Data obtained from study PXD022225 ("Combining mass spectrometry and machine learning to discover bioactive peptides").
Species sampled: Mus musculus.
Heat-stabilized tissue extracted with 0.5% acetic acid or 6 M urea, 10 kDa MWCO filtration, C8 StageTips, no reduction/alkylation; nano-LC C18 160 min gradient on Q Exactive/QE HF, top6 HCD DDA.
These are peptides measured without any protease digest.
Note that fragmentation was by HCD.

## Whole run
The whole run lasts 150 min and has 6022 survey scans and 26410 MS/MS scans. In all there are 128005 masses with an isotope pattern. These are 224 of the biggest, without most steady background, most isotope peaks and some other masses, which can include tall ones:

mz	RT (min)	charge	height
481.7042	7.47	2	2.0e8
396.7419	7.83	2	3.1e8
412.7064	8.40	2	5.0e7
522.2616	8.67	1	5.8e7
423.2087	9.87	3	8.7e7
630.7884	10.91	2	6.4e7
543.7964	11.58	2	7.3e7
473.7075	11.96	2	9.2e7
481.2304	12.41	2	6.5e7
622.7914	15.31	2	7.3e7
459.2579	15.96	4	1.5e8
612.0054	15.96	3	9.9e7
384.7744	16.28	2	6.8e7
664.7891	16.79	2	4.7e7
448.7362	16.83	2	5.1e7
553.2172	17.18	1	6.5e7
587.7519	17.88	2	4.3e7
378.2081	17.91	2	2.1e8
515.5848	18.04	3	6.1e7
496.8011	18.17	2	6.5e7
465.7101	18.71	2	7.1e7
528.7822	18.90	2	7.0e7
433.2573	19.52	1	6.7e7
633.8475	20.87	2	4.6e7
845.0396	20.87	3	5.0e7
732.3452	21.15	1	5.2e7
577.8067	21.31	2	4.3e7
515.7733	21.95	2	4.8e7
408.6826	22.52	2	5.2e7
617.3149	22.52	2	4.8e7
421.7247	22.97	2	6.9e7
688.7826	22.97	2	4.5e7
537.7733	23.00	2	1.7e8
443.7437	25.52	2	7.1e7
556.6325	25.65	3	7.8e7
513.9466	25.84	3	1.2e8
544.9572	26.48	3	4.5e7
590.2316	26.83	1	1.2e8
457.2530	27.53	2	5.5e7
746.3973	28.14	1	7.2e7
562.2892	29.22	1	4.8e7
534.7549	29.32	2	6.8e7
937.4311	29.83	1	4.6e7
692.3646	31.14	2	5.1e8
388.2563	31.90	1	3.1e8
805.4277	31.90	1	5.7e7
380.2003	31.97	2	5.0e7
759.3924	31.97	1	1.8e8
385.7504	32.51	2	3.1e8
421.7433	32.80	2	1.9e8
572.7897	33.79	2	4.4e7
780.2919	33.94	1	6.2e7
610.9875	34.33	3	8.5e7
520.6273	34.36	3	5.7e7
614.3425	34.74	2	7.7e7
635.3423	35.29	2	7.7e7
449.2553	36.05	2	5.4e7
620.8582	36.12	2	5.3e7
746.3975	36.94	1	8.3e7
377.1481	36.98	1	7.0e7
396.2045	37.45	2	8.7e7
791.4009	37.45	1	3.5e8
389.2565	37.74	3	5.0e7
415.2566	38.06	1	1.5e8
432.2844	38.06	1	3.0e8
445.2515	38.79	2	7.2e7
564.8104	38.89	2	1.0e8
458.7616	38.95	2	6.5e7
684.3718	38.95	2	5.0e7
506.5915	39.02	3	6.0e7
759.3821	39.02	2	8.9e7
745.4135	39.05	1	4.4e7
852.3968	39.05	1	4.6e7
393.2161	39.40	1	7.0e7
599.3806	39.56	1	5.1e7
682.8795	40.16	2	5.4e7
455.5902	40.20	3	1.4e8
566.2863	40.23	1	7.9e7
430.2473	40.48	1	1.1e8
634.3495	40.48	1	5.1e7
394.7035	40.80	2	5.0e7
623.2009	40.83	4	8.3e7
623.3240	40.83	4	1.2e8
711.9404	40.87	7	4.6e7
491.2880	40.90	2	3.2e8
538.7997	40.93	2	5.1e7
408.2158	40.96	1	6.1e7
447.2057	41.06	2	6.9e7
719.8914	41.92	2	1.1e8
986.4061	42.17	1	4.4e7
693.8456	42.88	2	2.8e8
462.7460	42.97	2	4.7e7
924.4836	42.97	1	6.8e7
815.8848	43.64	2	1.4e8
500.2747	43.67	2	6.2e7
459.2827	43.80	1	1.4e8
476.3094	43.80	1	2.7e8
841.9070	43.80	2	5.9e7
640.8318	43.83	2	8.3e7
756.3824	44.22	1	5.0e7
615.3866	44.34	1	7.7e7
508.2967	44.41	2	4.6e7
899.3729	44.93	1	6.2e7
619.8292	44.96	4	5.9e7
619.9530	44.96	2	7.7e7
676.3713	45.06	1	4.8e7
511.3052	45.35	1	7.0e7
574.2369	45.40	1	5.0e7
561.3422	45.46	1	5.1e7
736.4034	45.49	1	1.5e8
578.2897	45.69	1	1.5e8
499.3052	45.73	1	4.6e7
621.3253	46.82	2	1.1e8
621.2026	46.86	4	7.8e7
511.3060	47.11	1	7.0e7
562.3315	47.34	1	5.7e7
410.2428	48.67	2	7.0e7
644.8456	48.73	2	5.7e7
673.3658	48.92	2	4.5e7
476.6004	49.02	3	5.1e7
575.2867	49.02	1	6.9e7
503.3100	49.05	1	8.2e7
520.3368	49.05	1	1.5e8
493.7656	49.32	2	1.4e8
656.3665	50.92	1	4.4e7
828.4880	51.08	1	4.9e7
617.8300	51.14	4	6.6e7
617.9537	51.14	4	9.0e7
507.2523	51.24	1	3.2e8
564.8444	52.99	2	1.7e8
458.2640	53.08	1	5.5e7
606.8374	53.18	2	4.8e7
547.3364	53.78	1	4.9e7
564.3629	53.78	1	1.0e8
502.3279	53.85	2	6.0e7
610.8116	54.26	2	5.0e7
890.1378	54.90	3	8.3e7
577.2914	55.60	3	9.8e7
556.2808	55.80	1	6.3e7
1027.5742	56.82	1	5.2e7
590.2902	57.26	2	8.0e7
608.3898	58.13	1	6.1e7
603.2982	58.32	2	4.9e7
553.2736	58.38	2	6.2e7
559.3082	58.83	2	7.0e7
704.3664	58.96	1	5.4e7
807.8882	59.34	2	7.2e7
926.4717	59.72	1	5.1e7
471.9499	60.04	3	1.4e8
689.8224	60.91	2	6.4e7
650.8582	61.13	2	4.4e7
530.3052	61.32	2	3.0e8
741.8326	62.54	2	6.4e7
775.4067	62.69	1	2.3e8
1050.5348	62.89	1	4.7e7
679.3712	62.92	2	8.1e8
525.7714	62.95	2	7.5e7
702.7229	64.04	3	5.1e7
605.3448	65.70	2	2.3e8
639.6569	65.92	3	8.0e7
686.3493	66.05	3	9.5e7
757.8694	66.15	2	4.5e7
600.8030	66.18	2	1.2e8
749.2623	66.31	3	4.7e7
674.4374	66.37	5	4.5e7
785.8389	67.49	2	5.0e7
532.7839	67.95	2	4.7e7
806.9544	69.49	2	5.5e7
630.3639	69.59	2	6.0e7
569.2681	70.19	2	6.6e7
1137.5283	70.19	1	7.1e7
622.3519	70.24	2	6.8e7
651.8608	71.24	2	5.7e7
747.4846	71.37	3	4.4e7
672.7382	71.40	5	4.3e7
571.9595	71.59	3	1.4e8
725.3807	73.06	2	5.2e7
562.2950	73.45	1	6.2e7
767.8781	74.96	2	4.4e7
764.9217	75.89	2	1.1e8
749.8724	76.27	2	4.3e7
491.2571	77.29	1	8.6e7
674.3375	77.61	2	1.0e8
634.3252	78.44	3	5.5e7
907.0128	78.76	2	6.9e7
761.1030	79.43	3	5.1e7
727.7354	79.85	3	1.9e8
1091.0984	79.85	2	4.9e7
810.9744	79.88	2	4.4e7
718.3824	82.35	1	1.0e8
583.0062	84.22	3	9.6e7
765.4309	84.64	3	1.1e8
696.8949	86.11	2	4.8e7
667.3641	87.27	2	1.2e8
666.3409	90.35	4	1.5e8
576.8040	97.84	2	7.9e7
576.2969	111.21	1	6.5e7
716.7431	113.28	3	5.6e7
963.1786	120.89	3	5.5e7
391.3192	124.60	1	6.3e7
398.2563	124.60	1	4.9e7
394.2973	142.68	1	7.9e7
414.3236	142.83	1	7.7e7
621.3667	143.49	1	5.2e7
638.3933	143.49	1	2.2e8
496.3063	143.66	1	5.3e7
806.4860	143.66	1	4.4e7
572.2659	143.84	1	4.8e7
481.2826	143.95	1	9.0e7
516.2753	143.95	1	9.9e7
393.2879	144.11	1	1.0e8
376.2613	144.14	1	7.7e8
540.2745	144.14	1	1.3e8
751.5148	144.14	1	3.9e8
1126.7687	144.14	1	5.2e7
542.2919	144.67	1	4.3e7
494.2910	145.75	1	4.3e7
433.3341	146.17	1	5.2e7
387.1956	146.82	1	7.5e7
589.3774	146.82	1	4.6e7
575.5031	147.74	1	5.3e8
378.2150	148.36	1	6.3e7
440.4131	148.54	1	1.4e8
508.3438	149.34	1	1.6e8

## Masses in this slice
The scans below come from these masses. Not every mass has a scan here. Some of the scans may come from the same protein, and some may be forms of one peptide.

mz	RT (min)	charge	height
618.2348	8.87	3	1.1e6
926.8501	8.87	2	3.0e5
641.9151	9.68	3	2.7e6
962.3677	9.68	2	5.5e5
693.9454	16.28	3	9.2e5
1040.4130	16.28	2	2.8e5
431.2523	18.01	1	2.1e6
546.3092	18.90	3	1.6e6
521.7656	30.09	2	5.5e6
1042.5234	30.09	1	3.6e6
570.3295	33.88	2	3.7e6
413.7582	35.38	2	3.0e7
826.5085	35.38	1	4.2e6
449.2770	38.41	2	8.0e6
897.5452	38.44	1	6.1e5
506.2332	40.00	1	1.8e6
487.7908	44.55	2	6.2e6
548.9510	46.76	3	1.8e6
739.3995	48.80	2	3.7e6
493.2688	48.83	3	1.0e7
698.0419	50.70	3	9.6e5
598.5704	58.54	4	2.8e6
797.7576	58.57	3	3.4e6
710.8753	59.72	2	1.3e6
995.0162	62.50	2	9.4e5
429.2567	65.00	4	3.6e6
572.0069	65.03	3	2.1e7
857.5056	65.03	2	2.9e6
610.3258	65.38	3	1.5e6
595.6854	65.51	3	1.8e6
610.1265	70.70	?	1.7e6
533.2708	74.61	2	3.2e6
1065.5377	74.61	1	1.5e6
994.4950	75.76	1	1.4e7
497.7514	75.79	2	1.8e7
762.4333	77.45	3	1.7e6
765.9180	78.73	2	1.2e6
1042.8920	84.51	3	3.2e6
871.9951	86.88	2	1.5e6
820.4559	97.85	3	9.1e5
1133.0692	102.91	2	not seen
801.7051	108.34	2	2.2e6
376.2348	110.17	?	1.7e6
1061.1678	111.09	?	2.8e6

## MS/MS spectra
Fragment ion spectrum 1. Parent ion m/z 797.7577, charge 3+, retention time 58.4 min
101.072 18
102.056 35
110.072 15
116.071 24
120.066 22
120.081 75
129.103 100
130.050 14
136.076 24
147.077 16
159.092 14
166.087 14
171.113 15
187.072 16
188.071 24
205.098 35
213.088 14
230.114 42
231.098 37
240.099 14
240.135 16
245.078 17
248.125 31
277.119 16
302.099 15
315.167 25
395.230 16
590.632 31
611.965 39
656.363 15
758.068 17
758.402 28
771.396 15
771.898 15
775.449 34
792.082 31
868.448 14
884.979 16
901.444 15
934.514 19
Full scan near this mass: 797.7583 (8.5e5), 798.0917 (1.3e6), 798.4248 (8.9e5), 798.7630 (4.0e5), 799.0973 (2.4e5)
Explained peaks:
120.066,y1 +T
248.125,y2 +Q
868.448,y15^2+
171.113,b2 +IG
656.363,b6
771.396,b14^2+
884.979,b16^2+ +KV
934.514,b17^2+ +V
102.056,y1-H2O
230.114,y2-H2O
231.098,y2-NH3
792.082,precursor-NH3^3+
315.167,int. GEK
101.072,imm(Q)
120.081,imm(F)
771.898,b14^2+ isotope
Call: IGEKLDEREAGITEKVVFEQT
Conf.: probable
Protein: Triosephosphate isomerase (Tpi1, P17751)

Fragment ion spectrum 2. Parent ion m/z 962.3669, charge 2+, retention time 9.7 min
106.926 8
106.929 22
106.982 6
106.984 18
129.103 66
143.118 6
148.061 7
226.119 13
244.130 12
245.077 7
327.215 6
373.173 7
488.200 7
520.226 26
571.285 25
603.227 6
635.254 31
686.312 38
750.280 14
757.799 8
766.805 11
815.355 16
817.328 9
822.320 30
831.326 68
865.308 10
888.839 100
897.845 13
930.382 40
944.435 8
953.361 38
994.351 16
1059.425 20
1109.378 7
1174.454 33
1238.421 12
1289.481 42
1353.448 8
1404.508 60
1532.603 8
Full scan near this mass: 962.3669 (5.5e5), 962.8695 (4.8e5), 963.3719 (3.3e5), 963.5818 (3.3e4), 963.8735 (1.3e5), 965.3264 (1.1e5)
Explained peaks:
148.061,y1 +E
520.226,y4 +KED
635.254,y5 +D
750.280,y6 +D
865.308,y7 +D
994.351,y8 +E
1109.378,y9 +D
1238.421,y10 +E
1353.448,y11 +D
327.215,b3 +AVR
571.285,b5 +ED
686.312,b6 +D
815.355,b7 +E
930.382,b8 +D
1059.425,b9 +E
1174.454,b10 +D
1289.481,b11 +D
1404.508,b12 +D
1532.603,b13 +K
766.805,b13^2+
831.326,b14^2+ +E
888.839,b15^2+ +D
245.077,y2-H2O
757.799,b13-H2O^2+
822.320,b14-H2O^2+
143.118,a2
953.361,precursor-H2O^2+
244.130,int. DK
373.173,int. DKE
488.200,int. DDKE
Call: AVREDDEDEDDDKEDE
Conf.: confident
Protein: Testican-1 (Spock1, Q62288)

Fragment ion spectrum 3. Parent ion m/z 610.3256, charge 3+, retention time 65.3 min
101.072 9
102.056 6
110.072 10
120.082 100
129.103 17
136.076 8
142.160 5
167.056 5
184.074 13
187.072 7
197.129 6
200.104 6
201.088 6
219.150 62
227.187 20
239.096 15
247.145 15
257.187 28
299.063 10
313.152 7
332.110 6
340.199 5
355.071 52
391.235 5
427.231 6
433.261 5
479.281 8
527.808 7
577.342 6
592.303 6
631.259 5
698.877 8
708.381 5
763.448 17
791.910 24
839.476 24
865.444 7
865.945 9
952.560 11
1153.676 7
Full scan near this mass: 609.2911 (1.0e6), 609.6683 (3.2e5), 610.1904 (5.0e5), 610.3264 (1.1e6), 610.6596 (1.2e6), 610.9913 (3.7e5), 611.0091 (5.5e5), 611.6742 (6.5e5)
Explained peaks:
340.199,y3 +HAL
427.231,y4 +S
839.476,y8
952.560,y9 +I
698.877,y13^2+
791.910,y15^2+ +GE
865.444,y16^2+ +F
247.145,b2 +VF
219.150,a2
187.072,int. GE
332.110,int. ESD
101.072,imm(Q)
102.056,imm(E)
110.072,imm(H)
120.082,imm(F)
865.945,y16^2+ isotope
Call: VFGESDELIGQKVSHAL
Conf.: probable
Protein: Triosephosphate isomerase (Tpi1, P17751)

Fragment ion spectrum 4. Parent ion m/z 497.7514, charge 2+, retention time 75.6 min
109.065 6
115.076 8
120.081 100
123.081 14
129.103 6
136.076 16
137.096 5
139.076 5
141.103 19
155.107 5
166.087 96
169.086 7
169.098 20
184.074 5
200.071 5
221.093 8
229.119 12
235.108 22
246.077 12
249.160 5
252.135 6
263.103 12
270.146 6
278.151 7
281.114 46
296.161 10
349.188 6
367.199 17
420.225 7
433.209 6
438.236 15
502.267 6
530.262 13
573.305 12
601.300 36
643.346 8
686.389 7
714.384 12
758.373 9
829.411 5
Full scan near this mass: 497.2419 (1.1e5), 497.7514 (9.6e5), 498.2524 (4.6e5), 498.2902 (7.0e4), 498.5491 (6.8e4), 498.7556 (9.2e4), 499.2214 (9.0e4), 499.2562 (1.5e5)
Explained peaks:
166.087,y1 +F
281.114,y2 +D
169.098,b2 +AP
367.199,b4 +PT
438.236,b5 +A
601.300,b6 +Y
714.384,b7 +I
829.411,b8 +D
263.103,y2-H2O
349.188,b4-H2O
420.225,b5-H2O
141.103,a2
573.305,a6
686.389,a7
229.119,int. ID
235.108,int. AY
252.135,int. PTA-H2O
270.146,int. PTA
278.151,int. PPT-H2O
296.161,int. PPT
433.209,int. PTAY
530.262,int. PPTAY
643.346,int. PPTAYI
120.081,imm(F)
136.076,imm(Y)
Call: APPTAYIDF
Conf.: confident
Protein: Triosephosphate isomerase (Tpi1, P17751)

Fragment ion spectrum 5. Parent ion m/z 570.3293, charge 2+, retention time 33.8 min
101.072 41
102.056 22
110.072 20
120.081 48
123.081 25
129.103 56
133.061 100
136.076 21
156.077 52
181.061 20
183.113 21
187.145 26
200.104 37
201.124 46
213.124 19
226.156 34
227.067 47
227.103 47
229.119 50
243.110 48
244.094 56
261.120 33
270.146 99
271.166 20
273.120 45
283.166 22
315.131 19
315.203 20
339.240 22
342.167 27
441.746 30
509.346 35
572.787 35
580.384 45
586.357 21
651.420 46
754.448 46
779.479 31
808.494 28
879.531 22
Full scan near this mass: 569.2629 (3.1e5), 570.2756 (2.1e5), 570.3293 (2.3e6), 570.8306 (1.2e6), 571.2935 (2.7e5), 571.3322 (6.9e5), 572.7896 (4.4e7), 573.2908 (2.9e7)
Explained peaks:
133.061,y1 +N
261.120,y2 +Q
229.119,b2 +LD
808.494,b8
879.531,b9 +A
243.110,y2-H2O
244.094,y2-NH3
315.131,y3-NH3
201.124,a2
339.240,int. PKI
509.346,int. PKIAV
580.384,int. PKIAVA
101.072,imm(Q)
Call: LDPKIAVAAQN
Conf.: probable
Protein: Triosephosphate isomerase (Tpi1, P17751)

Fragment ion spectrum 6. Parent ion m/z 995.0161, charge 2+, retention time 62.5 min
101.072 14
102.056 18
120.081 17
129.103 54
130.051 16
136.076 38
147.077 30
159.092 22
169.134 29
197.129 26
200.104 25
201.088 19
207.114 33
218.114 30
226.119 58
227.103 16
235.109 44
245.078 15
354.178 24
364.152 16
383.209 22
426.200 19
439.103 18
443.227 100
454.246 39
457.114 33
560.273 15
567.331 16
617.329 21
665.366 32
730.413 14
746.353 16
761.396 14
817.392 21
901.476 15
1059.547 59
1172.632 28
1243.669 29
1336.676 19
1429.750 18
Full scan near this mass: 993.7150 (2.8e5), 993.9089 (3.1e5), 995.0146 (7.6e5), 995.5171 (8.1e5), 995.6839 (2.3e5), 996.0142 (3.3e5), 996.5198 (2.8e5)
Explained peaks:
218.114,y2 +QA
443.227,y4 +PQ
901.476,y9
1059.547,y11 +GT
1172.632,y12 +I
1243.669,y13 +A
1429.750,y14 +W
235.109,b2 +AY
364.152,b3 +E
560.273,b5 +PV
746.353,b6 +W
817.392,b7 +A
200.104,y2-H2O
201.088,y2-NH3
426.200,y4-NH3
207.114,a2
169.134,int. PV-CO
197.129,int. PV
226.119,int. PQ
227.103,int. EP
354.178,int. PQQ
383.209,int. PVW
454.246,int. PVWA
567.331,int. PVWAI
101.072,imm(Q)
102.056,imm(E)
136.076,imm(Y)
159.092,imm(W)
Call: AYEPVWAIGTGKTATPQQA
Conf.: confident
Protein: Triosephosphate isomerase (Tpi1, P17751)

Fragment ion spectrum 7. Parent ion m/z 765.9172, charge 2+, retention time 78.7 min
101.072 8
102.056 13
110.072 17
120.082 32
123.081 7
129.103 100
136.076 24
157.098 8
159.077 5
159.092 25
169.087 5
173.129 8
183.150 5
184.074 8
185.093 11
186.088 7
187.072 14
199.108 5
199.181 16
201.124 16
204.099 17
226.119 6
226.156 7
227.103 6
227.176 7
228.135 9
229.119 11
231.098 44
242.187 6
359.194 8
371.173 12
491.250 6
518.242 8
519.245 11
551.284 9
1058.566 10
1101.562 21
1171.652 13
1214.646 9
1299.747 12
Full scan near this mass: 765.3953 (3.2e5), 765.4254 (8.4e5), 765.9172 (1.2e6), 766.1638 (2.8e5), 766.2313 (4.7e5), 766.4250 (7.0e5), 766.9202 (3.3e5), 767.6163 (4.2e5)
Explained peaks:
204.099,y2 +NA
186.088,b3 +GGA
1101.562,b11
551.284,b11^2+
1214.646,b12 +I
187.072,y2-NH3
102.056,imm(E)
120.082,imm(F)
Call: GGASLKPEFVDIINA
Conf.: probable
Protein: Triosephosphate isomerase (Tpi1, P17751)

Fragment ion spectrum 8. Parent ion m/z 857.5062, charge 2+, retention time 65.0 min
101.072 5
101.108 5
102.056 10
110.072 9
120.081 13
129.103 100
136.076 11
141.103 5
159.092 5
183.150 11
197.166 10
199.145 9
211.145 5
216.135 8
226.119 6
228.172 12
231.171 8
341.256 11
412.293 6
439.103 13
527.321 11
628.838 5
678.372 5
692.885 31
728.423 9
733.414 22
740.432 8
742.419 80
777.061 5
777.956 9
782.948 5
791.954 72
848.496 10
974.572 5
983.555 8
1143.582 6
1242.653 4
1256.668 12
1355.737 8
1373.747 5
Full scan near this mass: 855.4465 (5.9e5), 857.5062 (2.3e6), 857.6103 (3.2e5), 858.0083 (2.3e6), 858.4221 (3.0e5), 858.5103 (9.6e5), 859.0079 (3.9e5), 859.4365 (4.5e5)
Explained peaks:
231.171,y2 +VL
974.572,y8
1373.747,y12
228.172,b2 +KV
341.256,b3 +I
412.293,b4 +A
527.321,b5 +D
740.432,b7 +NV
983.555,b9 +KD
1256.668,b11 +WS
628.838,b11^2+
692.885,b12^2+ +K
742.419,b13^2+ +V
791.954,b14^2+ +V
1355.737,y12-H2O
678.372,y12-H2O^2+
211.145,b2-NH3
733.414,b13-H2O^2+
782.948,b14-H2O^2+
101.108,a1
848.496,precursor-H2O^2+
199.145,int. VV
216.135,int. SK
159.092,imm(W)
Call: KVIADNVKDWSKVVL
Conf.: confident
Protein: Triosephosphate isomerase (Tpi1, P17751)

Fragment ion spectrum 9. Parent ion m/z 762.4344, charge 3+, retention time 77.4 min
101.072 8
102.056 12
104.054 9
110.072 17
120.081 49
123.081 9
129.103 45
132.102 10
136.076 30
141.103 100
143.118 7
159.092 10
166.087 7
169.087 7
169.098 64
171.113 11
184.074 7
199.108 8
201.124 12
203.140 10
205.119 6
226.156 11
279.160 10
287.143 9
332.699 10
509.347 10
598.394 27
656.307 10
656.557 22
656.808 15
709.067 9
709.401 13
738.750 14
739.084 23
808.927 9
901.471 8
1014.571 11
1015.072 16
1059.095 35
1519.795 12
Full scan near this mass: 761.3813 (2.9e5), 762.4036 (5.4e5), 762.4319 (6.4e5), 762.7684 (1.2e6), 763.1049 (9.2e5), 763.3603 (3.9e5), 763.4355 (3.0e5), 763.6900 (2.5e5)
Explained peaks:
598.394,y6
1059.095,y19^2+
738.750,y20^3+ +P
169.098,b2 +AP
171.113,y2-H2O
141.103,a2
199.108,int. PT
226.156,int. PK
509.347,int. PKIAV
101.072,imm(Q)
120.081,imm(F)
136.076,imm(Y)
739.084,y20^3+ isotope
Call: APPTAYIDFARQKLDPKIAVA
Conf.: possible
Protein: Triosephosphate isomerase (Tpi1, P17751), if the peptide is right

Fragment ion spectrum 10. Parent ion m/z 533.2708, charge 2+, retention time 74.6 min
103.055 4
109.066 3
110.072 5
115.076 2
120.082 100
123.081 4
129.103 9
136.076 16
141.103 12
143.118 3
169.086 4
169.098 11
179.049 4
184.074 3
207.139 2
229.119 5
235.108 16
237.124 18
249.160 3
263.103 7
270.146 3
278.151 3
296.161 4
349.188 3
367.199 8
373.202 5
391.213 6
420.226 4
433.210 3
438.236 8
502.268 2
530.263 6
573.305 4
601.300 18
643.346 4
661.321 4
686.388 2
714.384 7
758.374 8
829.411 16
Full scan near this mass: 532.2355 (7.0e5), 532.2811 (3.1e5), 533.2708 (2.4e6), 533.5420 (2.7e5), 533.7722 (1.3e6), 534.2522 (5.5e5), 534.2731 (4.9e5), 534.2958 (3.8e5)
Compared with scan 4, the neutral mass is about 71.04 Da heavier. Shared peaks include scan 4's b2, b4, b5, b6, b7 and b8. Shifted by that mass: that scan's y1 to 237.124 (y2 here).
Explained peaks:
237.124,y2 +FA
169.098,b2 +AP
367.199,b4 +PT
438.236,b5 +A
601.300,b6 +Y
714.384,b7 +I
829.411,b8 +D
349.188,b4-H2O
420.226,b5-H2O
141.103,a2
573.305,a6
686.388,a7
229.119,int. ID
235.108,int. AY
263.103,int. DF
270.146,int. PTA
278.151,int. PPT-H2O
296.161,int. PPT
433.210,int. PTAY
530.263,int. PPTAY
643.346,int. PPTAYI
661.321,int. PTAYID
120.082,imm(F)
136.076,imm(Y)
Call: APPTAYIDFA
Conf.: confident
Protein: Triosephosphate isomerase (Tpi1, P17751)

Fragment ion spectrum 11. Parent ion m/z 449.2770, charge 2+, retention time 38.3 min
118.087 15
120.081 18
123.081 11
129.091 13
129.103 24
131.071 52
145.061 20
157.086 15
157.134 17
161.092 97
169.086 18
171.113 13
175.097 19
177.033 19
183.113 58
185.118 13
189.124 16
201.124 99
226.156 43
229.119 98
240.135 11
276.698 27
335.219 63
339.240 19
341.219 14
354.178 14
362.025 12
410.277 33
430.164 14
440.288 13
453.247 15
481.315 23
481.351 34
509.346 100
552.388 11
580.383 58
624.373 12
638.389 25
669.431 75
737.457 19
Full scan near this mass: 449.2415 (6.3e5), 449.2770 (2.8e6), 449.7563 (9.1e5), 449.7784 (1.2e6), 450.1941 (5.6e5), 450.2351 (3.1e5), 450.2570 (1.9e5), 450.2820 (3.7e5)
Explained peaks:
161.092,y2 +AA
669.431,y7
335.219,y7^2+
229.119,b2 +LD
638.389,b6
737.457,b7 +V
201.124,a2
339.240,int. PKI
410.277,int. PKIA
509.346,int. PKIAV
580.383,int. PKIAVA
Call: LDPKIAVAA
Conf.: probable
Protein: Triosephosphate isomerase (Tpi1, P17751)

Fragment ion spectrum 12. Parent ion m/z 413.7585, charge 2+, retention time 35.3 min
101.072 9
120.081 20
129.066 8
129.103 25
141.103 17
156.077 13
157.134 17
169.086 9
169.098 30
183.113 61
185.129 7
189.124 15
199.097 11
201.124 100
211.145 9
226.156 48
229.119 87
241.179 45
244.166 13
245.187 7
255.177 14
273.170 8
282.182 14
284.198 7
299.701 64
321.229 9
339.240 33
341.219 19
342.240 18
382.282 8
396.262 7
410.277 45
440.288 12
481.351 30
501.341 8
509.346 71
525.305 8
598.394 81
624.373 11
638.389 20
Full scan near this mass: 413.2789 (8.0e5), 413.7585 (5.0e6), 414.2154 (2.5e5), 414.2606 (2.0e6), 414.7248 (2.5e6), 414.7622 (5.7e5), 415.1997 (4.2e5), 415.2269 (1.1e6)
Compared with scan 11, this peptide measures about 71.04 Da lighter. Recurring here: that scan's b2 and b6. Shifted by that mass, divided by the ion's charge: scan 11's y7 to 598.394 (y6 here), y7^2+ to 299.701 (y6^2+ here).
Explained peaks:
189.124,y2 +VA
501.341,y5 +KIA
598.394,y6 +P
299.701,y6^2+
229.119,b2 +LD
638.389,b6
201.124,a2
284.198,int. IAV
339.240,int. PKI
410.277,int. PKIA
509.346,int. PKIAV
Call: LDPKIAVA
Conf.: probable
Protein: Triosephosphate isomerase (Tpi1, P17751)

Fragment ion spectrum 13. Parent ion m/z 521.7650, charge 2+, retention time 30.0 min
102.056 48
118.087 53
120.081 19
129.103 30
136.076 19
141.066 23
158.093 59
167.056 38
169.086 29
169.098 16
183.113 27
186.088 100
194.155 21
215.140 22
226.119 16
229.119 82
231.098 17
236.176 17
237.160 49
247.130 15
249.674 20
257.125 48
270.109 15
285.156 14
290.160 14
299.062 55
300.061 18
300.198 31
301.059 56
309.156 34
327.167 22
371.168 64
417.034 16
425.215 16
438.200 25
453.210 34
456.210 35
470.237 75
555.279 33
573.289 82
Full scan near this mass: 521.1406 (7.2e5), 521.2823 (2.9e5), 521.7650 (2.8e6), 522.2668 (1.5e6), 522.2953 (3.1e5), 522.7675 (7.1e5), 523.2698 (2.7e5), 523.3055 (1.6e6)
Explained peaks:
118.087,y1 +V
247.130,y2 +E
573.289,y6
186.088,b2 +NA
257.125,b3 +A
371.168,b4 +N
470.237,b5 +V
229.119,y2-H2O
555.279,y6-H2O
453.210,b5-NH3
158.093,a2
169.098,int. PA
226.119,int. PAG
231.098,int. TE
285.156,int. ANV
327.167,int. PAGT
456.210,int. PAGTE
102.056,imm(E)
Call: NAANVPAGTEV
Conf.: confident
Protein: Triosephosphate isomerase (Tpi1, P17751)

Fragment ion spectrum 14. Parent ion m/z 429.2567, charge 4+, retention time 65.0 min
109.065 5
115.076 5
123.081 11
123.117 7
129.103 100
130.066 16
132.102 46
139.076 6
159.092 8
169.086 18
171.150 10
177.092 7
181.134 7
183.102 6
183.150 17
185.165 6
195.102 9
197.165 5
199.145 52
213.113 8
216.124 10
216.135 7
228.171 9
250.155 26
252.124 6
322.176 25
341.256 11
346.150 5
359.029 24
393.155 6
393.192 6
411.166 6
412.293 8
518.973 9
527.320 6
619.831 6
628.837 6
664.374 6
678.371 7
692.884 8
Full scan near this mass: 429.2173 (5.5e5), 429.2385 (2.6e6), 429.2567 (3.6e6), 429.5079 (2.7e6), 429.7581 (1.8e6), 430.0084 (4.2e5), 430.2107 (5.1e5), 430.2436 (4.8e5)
The same neutral mass as scan 8, at another charge and at about the same time. Shared peaks include that scan's b2, b3, b4, b5, b11^2+ and b12^2+.
Explained peaks:
132.102,y1 +L
228.171,b2 +KV
341.256,b3 +I
412.293,b4 +A
527.320,b5 +D
628.837,b11^2+
692.884,b12^2+ +K
678.371,y12-H2O^2+
619.831,b11-H2O^2+
159.092,imm(W)
Call: KVIADNVKDWSKVVL
Conf.: confident
Protein: Triosephosphate isomerase (Tpi1, P17751)

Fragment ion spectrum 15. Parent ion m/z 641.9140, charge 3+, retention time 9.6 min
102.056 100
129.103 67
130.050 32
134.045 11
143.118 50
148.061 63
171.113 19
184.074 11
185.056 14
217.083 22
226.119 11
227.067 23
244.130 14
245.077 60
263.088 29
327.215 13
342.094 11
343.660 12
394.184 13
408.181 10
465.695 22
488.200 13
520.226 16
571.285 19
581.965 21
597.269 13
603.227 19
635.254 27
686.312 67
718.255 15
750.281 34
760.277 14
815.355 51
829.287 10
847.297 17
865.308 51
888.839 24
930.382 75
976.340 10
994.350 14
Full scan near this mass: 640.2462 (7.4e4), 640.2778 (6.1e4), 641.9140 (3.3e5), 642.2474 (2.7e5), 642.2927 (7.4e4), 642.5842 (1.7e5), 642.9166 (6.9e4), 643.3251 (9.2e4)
Same neutral mass as scan 2, at another charge and at about the same time. Recurring here: scan 2's b8, b15^2+, y1, y4, y5, y6, y7 and y8.
Explained peaks:
148.061,y1 +E
263.088,y2 +D
520.226,y4 +KE
635.254,y5 +D
750.281,y6 +D
865.308,y7 +D
994.350,y8 +E
171.113,b2 +AV
327.215,b3 +R
571.285,b5 +ED
686.312,b6 +D
343.660,b6^2+
815.355,b7 +E
408.181,b7^2+
930.382,b8 +D
465.695,b8^2+
888.839,b15^2+
130.050,y1-H2O
245.077,y2-H2O
847.297,y7-H2O
976.340,y8-H2O
143.118,a2
244.130,int. DK
488.200,int. DDKE
102.056,imm(E)
Call: AVREDDEDEDDDKEDE
Conf.: confident
Protein: Testican-1 (Spock1, Q62288)

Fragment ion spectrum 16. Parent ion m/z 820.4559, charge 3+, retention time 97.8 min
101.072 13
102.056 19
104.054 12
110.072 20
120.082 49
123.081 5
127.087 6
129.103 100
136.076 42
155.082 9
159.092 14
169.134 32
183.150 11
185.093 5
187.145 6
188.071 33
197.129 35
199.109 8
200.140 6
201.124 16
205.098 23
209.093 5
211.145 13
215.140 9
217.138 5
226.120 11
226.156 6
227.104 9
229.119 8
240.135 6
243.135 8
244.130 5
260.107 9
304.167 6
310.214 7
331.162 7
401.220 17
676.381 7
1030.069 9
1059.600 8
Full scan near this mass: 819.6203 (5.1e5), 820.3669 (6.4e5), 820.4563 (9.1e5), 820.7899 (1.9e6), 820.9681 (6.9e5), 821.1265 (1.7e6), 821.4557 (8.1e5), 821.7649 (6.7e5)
Explained peaks:
205.098,y1 +W
304.167,y2 +V
401.220,y3 +P
1030.069,b18^2+
211.145,b2-NH3
102.056,imm(E)
136.076,imm(Y)
159.092,imm(W)
Call: KVIADNVKDWSKVVLAYEPVW
Conf.: possible
Protein: Triosephosphate isomerase (Tpi1, P17751), if the peptide is right

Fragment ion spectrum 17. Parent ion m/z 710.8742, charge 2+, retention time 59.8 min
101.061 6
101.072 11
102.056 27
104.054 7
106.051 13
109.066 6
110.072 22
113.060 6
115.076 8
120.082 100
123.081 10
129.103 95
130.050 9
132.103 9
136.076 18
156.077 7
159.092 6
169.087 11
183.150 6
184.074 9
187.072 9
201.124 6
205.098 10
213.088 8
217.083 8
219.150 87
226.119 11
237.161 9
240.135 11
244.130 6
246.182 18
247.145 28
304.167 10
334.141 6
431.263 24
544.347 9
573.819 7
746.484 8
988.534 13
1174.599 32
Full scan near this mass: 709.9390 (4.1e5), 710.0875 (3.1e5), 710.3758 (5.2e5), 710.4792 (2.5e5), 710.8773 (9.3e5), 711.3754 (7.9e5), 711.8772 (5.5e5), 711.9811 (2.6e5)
Compared with scan 3, this peptide measures about 408.22 Da lighter. Recurring here: that scan's b2. Moved by the same mass: scan 3's y8 to 431.263 (y4 here), y9 to 544.347 (y5 here).
Explained peaks:
246.182,y2 +KV
431.263,y4 +GQ
544.347,y5 +I
988.534,y9
1174.599,y11 +GE
247.145,b2 +VF
304.167,b3 +G
219.150,a2
187.072,int. GE
205.098,int. FG
217.083,int. ES
334.141,int. FGE
101.072,imm(Q)
102.056,imm(E)
120.082,imm(F)
Call: VFGESDELIGQKV
Conf.: confident
Protein: Triosephosphate isomerase (Tpi1, P17751)

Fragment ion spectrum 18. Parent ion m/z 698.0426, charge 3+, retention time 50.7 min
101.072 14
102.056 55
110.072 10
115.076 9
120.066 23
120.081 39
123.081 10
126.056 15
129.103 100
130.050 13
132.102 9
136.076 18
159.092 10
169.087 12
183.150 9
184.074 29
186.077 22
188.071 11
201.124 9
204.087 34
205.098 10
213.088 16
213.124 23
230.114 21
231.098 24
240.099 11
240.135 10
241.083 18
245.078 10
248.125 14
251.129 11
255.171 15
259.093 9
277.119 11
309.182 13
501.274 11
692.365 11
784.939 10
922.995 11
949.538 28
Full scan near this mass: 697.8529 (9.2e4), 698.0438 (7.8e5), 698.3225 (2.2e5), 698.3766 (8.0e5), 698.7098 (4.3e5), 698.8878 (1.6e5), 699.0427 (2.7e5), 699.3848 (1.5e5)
Compared with scan 1, this peptide measures about 299.15 Da lighter. The peaks in common include scan 1's y1 and y2. Moved by the same mass, divided by the ion's charge: that scan's b17^2+ to 784.939 (b14^2+ here).
Explained peaks:
120.066,y1 +T
248.125,y2 +Q
784.939,b14^2+
922.995,b16^2+ +FE
102.056,y1-H2O
230.114,y2-H2O
231.098,y2-NH3
692.365,precursor-NH3^3+
101.072,imm(Q)
120.081,imm(F)
Call: KLDEREAGITEKVVFEQT
Conf.: possible
Protein: Triosephosphate isomerase (Tpi1, P17751), if the peptide is right

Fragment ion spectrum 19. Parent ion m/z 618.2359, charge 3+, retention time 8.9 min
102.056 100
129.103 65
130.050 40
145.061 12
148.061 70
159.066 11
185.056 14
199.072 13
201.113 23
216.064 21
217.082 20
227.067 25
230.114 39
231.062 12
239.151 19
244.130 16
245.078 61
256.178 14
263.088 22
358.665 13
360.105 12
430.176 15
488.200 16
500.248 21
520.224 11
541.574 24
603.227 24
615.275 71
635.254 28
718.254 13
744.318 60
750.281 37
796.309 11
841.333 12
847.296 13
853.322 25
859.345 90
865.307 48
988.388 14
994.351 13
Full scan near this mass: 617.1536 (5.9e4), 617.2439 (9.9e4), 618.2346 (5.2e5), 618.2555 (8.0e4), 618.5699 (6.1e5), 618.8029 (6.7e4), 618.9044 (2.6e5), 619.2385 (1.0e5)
Relative to scan 2, the neutral mass is about 71.03 Da lighter. Recurring here: scan 2's y1, y4, y5, y6, y7 and y8. Moved by the same mass: scan 2's b3 to 256.178 (b2 here), b5 to 500.248 (b4 here), b6 to 615.275 (b5 here), b7 to 744.318 (b6 here), b8 to 859.345 (b7 here).
Explained peaks:
148.061,y1 +E
263.088,y2 +D
520.224,y4 +KE
635.254,y5 +D
750.281,y6 +D
865.307,y7 +D
994.351,y8 +E
256.178,b2 +VR
500.248,b4 +ED
615.275,b5 +D
744.318,b6 +E
859.345,b7 +D
430.176,b7^2+
988.388,b8 +E
853.322,b14^2+
130.050,y1-H2O
245.078,y2-H2O
847.296,y7-H2O
239.151,b2-NH3
841.333,b7-H2O
231.062,int. DD
244.130,int. DK
360.105,int. EDD
488.200,int. DDKE
102.056,imm(E)
Call: VREDDEDEDDDKEDE
Conf.: confident
Protein: Testican-1 (Spock1, Q62288)

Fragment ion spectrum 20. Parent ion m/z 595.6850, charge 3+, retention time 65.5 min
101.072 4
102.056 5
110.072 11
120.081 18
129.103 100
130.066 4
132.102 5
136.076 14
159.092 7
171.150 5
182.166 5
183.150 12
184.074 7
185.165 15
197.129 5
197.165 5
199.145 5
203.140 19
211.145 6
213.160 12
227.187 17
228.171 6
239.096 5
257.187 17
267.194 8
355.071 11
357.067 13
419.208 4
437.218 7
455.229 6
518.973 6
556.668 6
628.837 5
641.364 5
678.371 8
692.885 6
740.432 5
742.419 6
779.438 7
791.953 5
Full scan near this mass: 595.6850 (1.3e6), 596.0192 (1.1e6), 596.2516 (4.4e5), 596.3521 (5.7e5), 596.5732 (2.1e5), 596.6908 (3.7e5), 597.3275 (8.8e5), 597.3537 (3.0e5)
Compared with scan 8, this peptide measures about 71.04 Da heavier. The peaks in common include scan 8's b2, b7, b11^2+, b12^2+, b13^2+ and b14^2+.
Explained peaks:
203.140,y2 +LA
779.438,y14^2+
228.171,b2 +KV
641.364,b6
740.432,b7 +V
628.837,b11^2+
692.885,b12^2+ +K
742.419,b13^2+ +V
791.953,b14^2+ +V
678.371,y12-H2O^2+
211.145,b2-NH3
159.092,imm(W)
Call: KVIADNVKDWSKVVLA
Conf.: probable
Protein: Triosephosphate isomerase (Tpi1, P17751)

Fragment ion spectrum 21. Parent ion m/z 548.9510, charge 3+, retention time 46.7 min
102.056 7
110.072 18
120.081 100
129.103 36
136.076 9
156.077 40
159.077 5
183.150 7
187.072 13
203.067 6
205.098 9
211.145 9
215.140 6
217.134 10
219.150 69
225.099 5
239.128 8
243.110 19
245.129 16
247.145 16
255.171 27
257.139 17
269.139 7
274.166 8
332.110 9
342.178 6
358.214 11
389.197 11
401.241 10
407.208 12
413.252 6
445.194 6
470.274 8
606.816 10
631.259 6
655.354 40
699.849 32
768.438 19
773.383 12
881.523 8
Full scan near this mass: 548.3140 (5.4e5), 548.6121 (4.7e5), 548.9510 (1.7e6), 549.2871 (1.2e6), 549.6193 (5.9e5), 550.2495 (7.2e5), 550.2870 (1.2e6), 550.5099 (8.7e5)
Relative to scan 3, this peptide measures about 184.12 Da lighter. Shared peaks include that scan's b2. Shifted by that mass, divided by the ion's charge: scan 3's y3 to 156.077 (y1 here), y4 to 243.110 (y2 here), y8 to 655.354 (y6 here), y9 to 768.438 (y7 here), y13^2+ to 606.816 (y11^2+ here).
Explained peaks:
156.077,y1 +H
243.110,y2 +S
342.178,y3 +V
470.274,y4 +K
655.354,y6 +GQ
768.438,y7 +I
881.523,y8 +L
606.816,y11^2+ +SDE
699.849,y13^2+ +GE
773.383,y14^2+ +F
247.145,b2 +VF
225.099,y2-H2O
219.150,a2
159.077,int. GE-CO
187.072,int. GE
203.067,int. SD
205.098,int. FG
332.110,int. ESD
413.252,int. GQKV
445.194,int. SDEL
102.056,imm(E)
110.072,imm(H)
120.081,imm(F)
Call: VFGESDELIGQKVSH
Conf.: confident
Protein: Triosephosphate isomerase (Tpi1, P17751)

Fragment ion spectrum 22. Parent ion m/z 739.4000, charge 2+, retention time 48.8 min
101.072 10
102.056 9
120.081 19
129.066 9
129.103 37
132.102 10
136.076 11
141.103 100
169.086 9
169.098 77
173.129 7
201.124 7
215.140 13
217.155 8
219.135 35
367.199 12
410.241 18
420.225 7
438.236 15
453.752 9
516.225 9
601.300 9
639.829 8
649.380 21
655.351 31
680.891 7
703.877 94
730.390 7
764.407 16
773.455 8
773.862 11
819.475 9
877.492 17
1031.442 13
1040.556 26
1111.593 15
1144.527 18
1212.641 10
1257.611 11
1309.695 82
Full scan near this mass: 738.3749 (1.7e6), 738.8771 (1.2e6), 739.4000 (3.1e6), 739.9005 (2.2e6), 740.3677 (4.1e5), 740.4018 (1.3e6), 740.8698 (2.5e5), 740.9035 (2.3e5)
Against scan 10, this peptide measures about 412.26 Da heavier. Recurring here: that scan's b2, b4, b5 and b6. Moved by the same mass: scan 10's y2 to 649.380 (y5 here).
Explained peaks:
649.380,y5
764.407,y6 +D
877.492,y7 +I
1040.556,y8 +Y
1111.593,y9 +A
1212.641,y10 +T
1309.695,y11 +P
655.351,y11^2+
703.877,y12^2+ +P
169.098,b2 +AP
367.199,b4 +PT
438.236,b5 +A
601.300,b6 +Y
129.103,y1-H2O
420.225,b5-H2O
141.103,a2
410.241,a5
730.390,precursor-H2O^2+
101.072,imm(Q)
120.081,imm(F)
136.076,imm(Y)
Call: APPTAYIDFARQK
Conf.: confident
Protein: Triosephosphate isomerase (Tpi1, P17751)

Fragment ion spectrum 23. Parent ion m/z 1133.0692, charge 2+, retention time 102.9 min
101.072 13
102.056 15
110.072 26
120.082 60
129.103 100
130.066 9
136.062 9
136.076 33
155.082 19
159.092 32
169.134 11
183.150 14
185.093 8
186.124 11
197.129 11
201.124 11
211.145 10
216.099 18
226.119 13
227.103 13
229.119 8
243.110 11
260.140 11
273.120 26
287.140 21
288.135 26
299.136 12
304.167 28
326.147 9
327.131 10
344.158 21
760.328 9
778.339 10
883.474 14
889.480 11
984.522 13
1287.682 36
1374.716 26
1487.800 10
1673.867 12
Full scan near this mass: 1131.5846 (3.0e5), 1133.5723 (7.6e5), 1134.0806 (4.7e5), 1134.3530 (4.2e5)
Explained peaks:
304.167,y2 +WV
889.480,y8
1287.682,y12
1374.716,y13 +S
1487.800,y14 +I
1673.867,y16 +GE
216.099,b2 +TN
273.120,b3 +G
344.158,b4 +A
778.339,b8
326.147,b4-H2O
327.131,b4-NH3
760.328,b8-H2O
155.082,int. PG
185.093,int. SP
201.124,int. IS
229.119,int. DL
243.110,int. NGA
260.140,int. TW-CO
288.135,int. TW
102.056,imm(E)
120.082,imm(F)
159.092,imm(W)
Call: TNGAFTGEISPGMIKDLGATWV
Conf.: probable
Protein: Triosephosphate isomerase (Tpi1, P17751)

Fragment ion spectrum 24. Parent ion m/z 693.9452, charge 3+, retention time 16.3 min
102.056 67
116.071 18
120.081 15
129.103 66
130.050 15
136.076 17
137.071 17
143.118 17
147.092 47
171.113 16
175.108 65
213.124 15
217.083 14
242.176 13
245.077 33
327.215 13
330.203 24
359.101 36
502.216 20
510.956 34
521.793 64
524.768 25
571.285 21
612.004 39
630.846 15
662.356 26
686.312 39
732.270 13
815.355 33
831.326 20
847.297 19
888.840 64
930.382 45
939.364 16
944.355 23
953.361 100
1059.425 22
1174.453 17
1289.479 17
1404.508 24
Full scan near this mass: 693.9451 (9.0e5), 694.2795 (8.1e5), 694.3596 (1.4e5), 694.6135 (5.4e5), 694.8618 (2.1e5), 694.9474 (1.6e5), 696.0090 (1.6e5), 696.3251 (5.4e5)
Relative to scan 15, this peptide measures about 156.09 Da heavier. Shared peaks include that scan's b2, b3, b5, b6, b7, b8 and b15^2+.
Explained peaks:
175.108,y2 +VG
171.113,b2 +AV
327.215,b3 +R
571.285,b5 +ED
686.312,b6 +D
815.355,b7 +E
930.382,b8 +D
1059.425,b9 +E
1174.453,b10 +D
1289.479,b11 +D
1404.508,b12 +D
831.326,b14^2+ +KE
888.840,b15^2+ +D
953.361,b16^2+ +E
944.355,b16-H2O^2+
143.118,a2
217.083,int. ED-CO
245.077,int. ED
502.216,int. KEDE
102.056,imm(E)
Call: AVREDDEDEDDDKEDEVG
Conf.: confident
Protein: Testican-1 (Spock1, Q62288)

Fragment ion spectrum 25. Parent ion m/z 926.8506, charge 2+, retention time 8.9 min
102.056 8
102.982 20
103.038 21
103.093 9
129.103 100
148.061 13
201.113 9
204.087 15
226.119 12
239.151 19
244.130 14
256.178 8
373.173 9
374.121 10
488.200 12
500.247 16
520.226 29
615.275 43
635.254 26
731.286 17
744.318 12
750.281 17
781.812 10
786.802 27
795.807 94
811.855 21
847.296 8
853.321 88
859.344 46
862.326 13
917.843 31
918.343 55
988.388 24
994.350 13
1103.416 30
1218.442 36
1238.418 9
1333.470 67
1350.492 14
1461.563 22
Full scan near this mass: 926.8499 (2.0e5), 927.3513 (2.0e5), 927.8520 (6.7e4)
The same neutral mass as scan 19, at another charge and at about the same time. Shared peaks include scan 19's b7, b8, b14^2+, y1, y4, y5, y6 and y8.
Explained peaks:
148.061,y1 +E
520.226,y4 +KED
635.254,y5 +D
750.281,y6 +D
994.350,y8 +ED
1238.418,y10 +ED
256.178,b2 +VR
500.247,b4 +ED
615.275,b5 +D
744.318,b6 +E
859.344,b7 +D
988.388,b8 +E
1103.416,b9 +D
1218.442,b10 +D
1333.470,b11 +D
1461.563,b12 +K
731.286,b12^2+
795.807,b13^2+ +E
853.321,b14^2+ +D
374.121,y3-H2O
847.296,y7-H2O
239.151,b2-NH3
786.802,b13-H2O^2+
917.843,precursor-H2O^2+
918.343,precursor-NH3^2+
244.130,int. DK
373.173,int. DKE
488.200,int. DDKE
102.056,imm(E)
Call: VREDDEDEDDDKEDE
Conf.: confident
Protein: Testican-1 (Spock1, Q62288)

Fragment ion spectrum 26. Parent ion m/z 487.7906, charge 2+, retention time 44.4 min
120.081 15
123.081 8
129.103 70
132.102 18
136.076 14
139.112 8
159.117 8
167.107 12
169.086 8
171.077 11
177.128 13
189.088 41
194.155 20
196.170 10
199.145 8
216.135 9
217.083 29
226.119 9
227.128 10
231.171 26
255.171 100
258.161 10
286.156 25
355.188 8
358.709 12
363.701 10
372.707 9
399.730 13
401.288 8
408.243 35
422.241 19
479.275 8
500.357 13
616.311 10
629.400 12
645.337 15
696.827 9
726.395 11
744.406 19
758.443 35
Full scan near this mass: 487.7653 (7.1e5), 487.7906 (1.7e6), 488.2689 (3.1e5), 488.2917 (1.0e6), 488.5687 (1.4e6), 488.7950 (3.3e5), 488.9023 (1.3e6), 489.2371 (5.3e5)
Relative to scan 8, the neutral mass is about 739.43 Da lighter. Recurring here: scan 8's y2. Moved by the same mass, divided by the ion's charge: scan 8's b13^2+ to 372.707 (b6^2+ here), b14^2+ to 422.241 (b7^2+ here).
Explained peaks:
132.102,y1 +L
231.171,y2 +V
645.337,b5
744.406,b6 +V
372.707,b6^2+
422.241,b7^2+ +V
226.119,b2-H2O
726.395,b6-H2O
363.701,b6-H2O^2+
216.135,a2
479.275,precursor-NH3^2+
Call: KDWSKVVL
Conf.: probable
Protein: Triosephosphate isomerase (Tpi1, P17751)

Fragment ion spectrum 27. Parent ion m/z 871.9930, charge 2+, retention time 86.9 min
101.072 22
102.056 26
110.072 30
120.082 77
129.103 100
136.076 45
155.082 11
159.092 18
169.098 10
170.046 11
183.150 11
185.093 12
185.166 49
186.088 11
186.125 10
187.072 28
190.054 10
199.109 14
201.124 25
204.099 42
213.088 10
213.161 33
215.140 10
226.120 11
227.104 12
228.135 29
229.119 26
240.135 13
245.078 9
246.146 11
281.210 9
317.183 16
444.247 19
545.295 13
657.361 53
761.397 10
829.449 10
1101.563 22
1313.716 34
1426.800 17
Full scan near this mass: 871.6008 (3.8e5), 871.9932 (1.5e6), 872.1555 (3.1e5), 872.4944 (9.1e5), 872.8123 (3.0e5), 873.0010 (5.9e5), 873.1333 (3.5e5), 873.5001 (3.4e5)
Against scan 7, this peptide measures about 212.15 Da heavier. Recurring here: scan 7's y2. Moved by the same mass, divided by the ion's charge: that scan's b11 to 1313.716 (b13 here), b11^2+ to 657.361 (b13^2+ here), b12 to 1426.800 (b14 here).
Explained peaks:
204.099,y2 +NA
317.183,y3 +I
545.295,y5 +DI
213.161,b2 +LV
1313.716,b13
657.361,b13^2+
1426.800,b14 +I
186.088,y2-H2O
187.072,y2-NH3
185.166,a2
102.056,imm(E)
120.082,imm(F)
Call: LVGGASLKPEFVDIINA
Conf.: probable
Protein: Triosephosphate isomerase (Tpi1, P17751)

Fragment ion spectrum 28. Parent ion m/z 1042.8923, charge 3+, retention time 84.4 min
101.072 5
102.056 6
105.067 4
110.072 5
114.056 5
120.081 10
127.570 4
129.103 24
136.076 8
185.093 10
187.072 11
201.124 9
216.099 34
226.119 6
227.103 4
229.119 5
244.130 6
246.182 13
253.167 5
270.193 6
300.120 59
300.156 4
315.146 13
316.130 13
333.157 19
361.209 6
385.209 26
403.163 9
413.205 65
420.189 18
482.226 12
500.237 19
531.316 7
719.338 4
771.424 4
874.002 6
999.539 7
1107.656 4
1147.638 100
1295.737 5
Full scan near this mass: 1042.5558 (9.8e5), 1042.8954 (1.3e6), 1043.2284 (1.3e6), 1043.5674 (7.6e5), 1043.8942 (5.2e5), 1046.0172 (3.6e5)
Explained peaks: no assignments
Call: no peptide assigned

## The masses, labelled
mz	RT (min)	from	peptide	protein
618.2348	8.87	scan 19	VREDDEDEDDDKEDE	Spock1
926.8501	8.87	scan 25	VREDDEDEDDDKEDE	Spock1
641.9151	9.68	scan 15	AVREDDEDEDDDKEDE	Spock1
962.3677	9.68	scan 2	AVREDDEDEDDDKEDE	Spock1
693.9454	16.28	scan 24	AVREDDEDEDDDKEDEVG	Spock1
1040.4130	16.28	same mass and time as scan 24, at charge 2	AVREDDEDEDDDKEDEVG	Spock1
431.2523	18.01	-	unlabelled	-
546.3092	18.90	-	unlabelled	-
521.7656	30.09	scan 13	NAANVPAGTEV	Tpi1
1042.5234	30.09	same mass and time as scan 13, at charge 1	NAANVPAGTEV	Tpi1
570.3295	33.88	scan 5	LDPKIAVAAQN	Tpi1
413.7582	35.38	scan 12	LDPKIAVA	Tpi1
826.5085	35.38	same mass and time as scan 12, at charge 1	LDPKIAVA	Tpi1
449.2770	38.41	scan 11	LDPKIAVAA	Tpi1
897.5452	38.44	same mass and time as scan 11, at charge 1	LDPKIAVAA	Tpi1
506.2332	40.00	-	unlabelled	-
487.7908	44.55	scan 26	KDWSKVVL	Tpi1
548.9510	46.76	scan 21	VFGESDELIGQKVSH	Tpi1
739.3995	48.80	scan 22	APPTAYIDFARQK	Tpi1
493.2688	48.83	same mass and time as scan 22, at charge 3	APPTAYIDFARQK	Tpi1
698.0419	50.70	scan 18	KLDEREAGITEKVVFEQT (uncertain)	Tpi1, if the peptide is right
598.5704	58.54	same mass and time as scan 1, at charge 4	IGEKLDEREAGITEKVVFEQT	Tpi1
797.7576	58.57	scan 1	IGEKLDEREAGITEKVVFEQT	Tpi1
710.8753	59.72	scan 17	VFGESDELIGQKV	Tpi1
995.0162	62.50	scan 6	AYEPVWAIGTGKTATPQQA	Tpi1
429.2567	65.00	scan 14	KVIADNVKDWSKVVL	Tpi1
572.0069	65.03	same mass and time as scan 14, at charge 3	KVIADNVKDWSKVVL	Tpi1
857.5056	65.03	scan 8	KVIADNVKDWSKVVL	Tpi1
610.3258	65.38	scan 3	VFGESDELIGQKVSHAL	Tpi1
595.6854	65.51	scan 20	KVIADNVKDWSKVVLA	Tpi1
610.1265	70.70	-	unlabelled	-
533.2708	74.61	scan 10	APPTAYIDFA	Tpi1
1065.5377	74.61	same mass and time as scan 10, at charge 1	APPTAYIDFA	Tpi1
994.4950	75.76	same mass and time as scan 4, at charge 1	APPTAYIDF	Tpi1
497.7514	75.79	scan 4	APPTAYIDF	Tpi1
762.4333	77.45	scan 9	APPTAYIDFARQKLDPKIAVA (uncertain)	Tpi1, if the peptide is right
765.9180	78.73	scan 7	GGASLKPEFVDIINA	Tpi1
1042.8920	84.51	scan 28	unlabelled	-
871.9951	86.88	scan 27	LVGGASLKPEFVDIINA	Tpi1
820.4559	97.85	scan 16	KVIADNVKDWSKVVLAYEPVW (uncertain)	Tpi1, if the peptide is right
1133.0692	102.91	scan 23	TNGAFTGEISPGMIKDLGATWV	Tpi1
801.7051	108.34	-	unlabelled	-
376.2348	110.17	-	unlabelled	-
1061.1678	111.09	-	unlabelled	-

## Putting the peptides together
- Scans 1, 3, 4, 5, 6, 7, 8, 10, 11, 12, 13, 14, 17, 20, 21, 22, 23, 26 and 27: 18 peptides of Triosephosphate isomerase (Tpi1, P17751). These scans cover residues 30-40, 43-66, 71-92, 102-118, 128-182 and 231-247 of its 249 residues. Scans 9, 16 and 18 may belong here too.
- Scans 2, 15, 19, 24 and 25: 3 peptides of Testican-1 (Spock1, Q62288). These scans cover residues 422-439 of its 442 residues.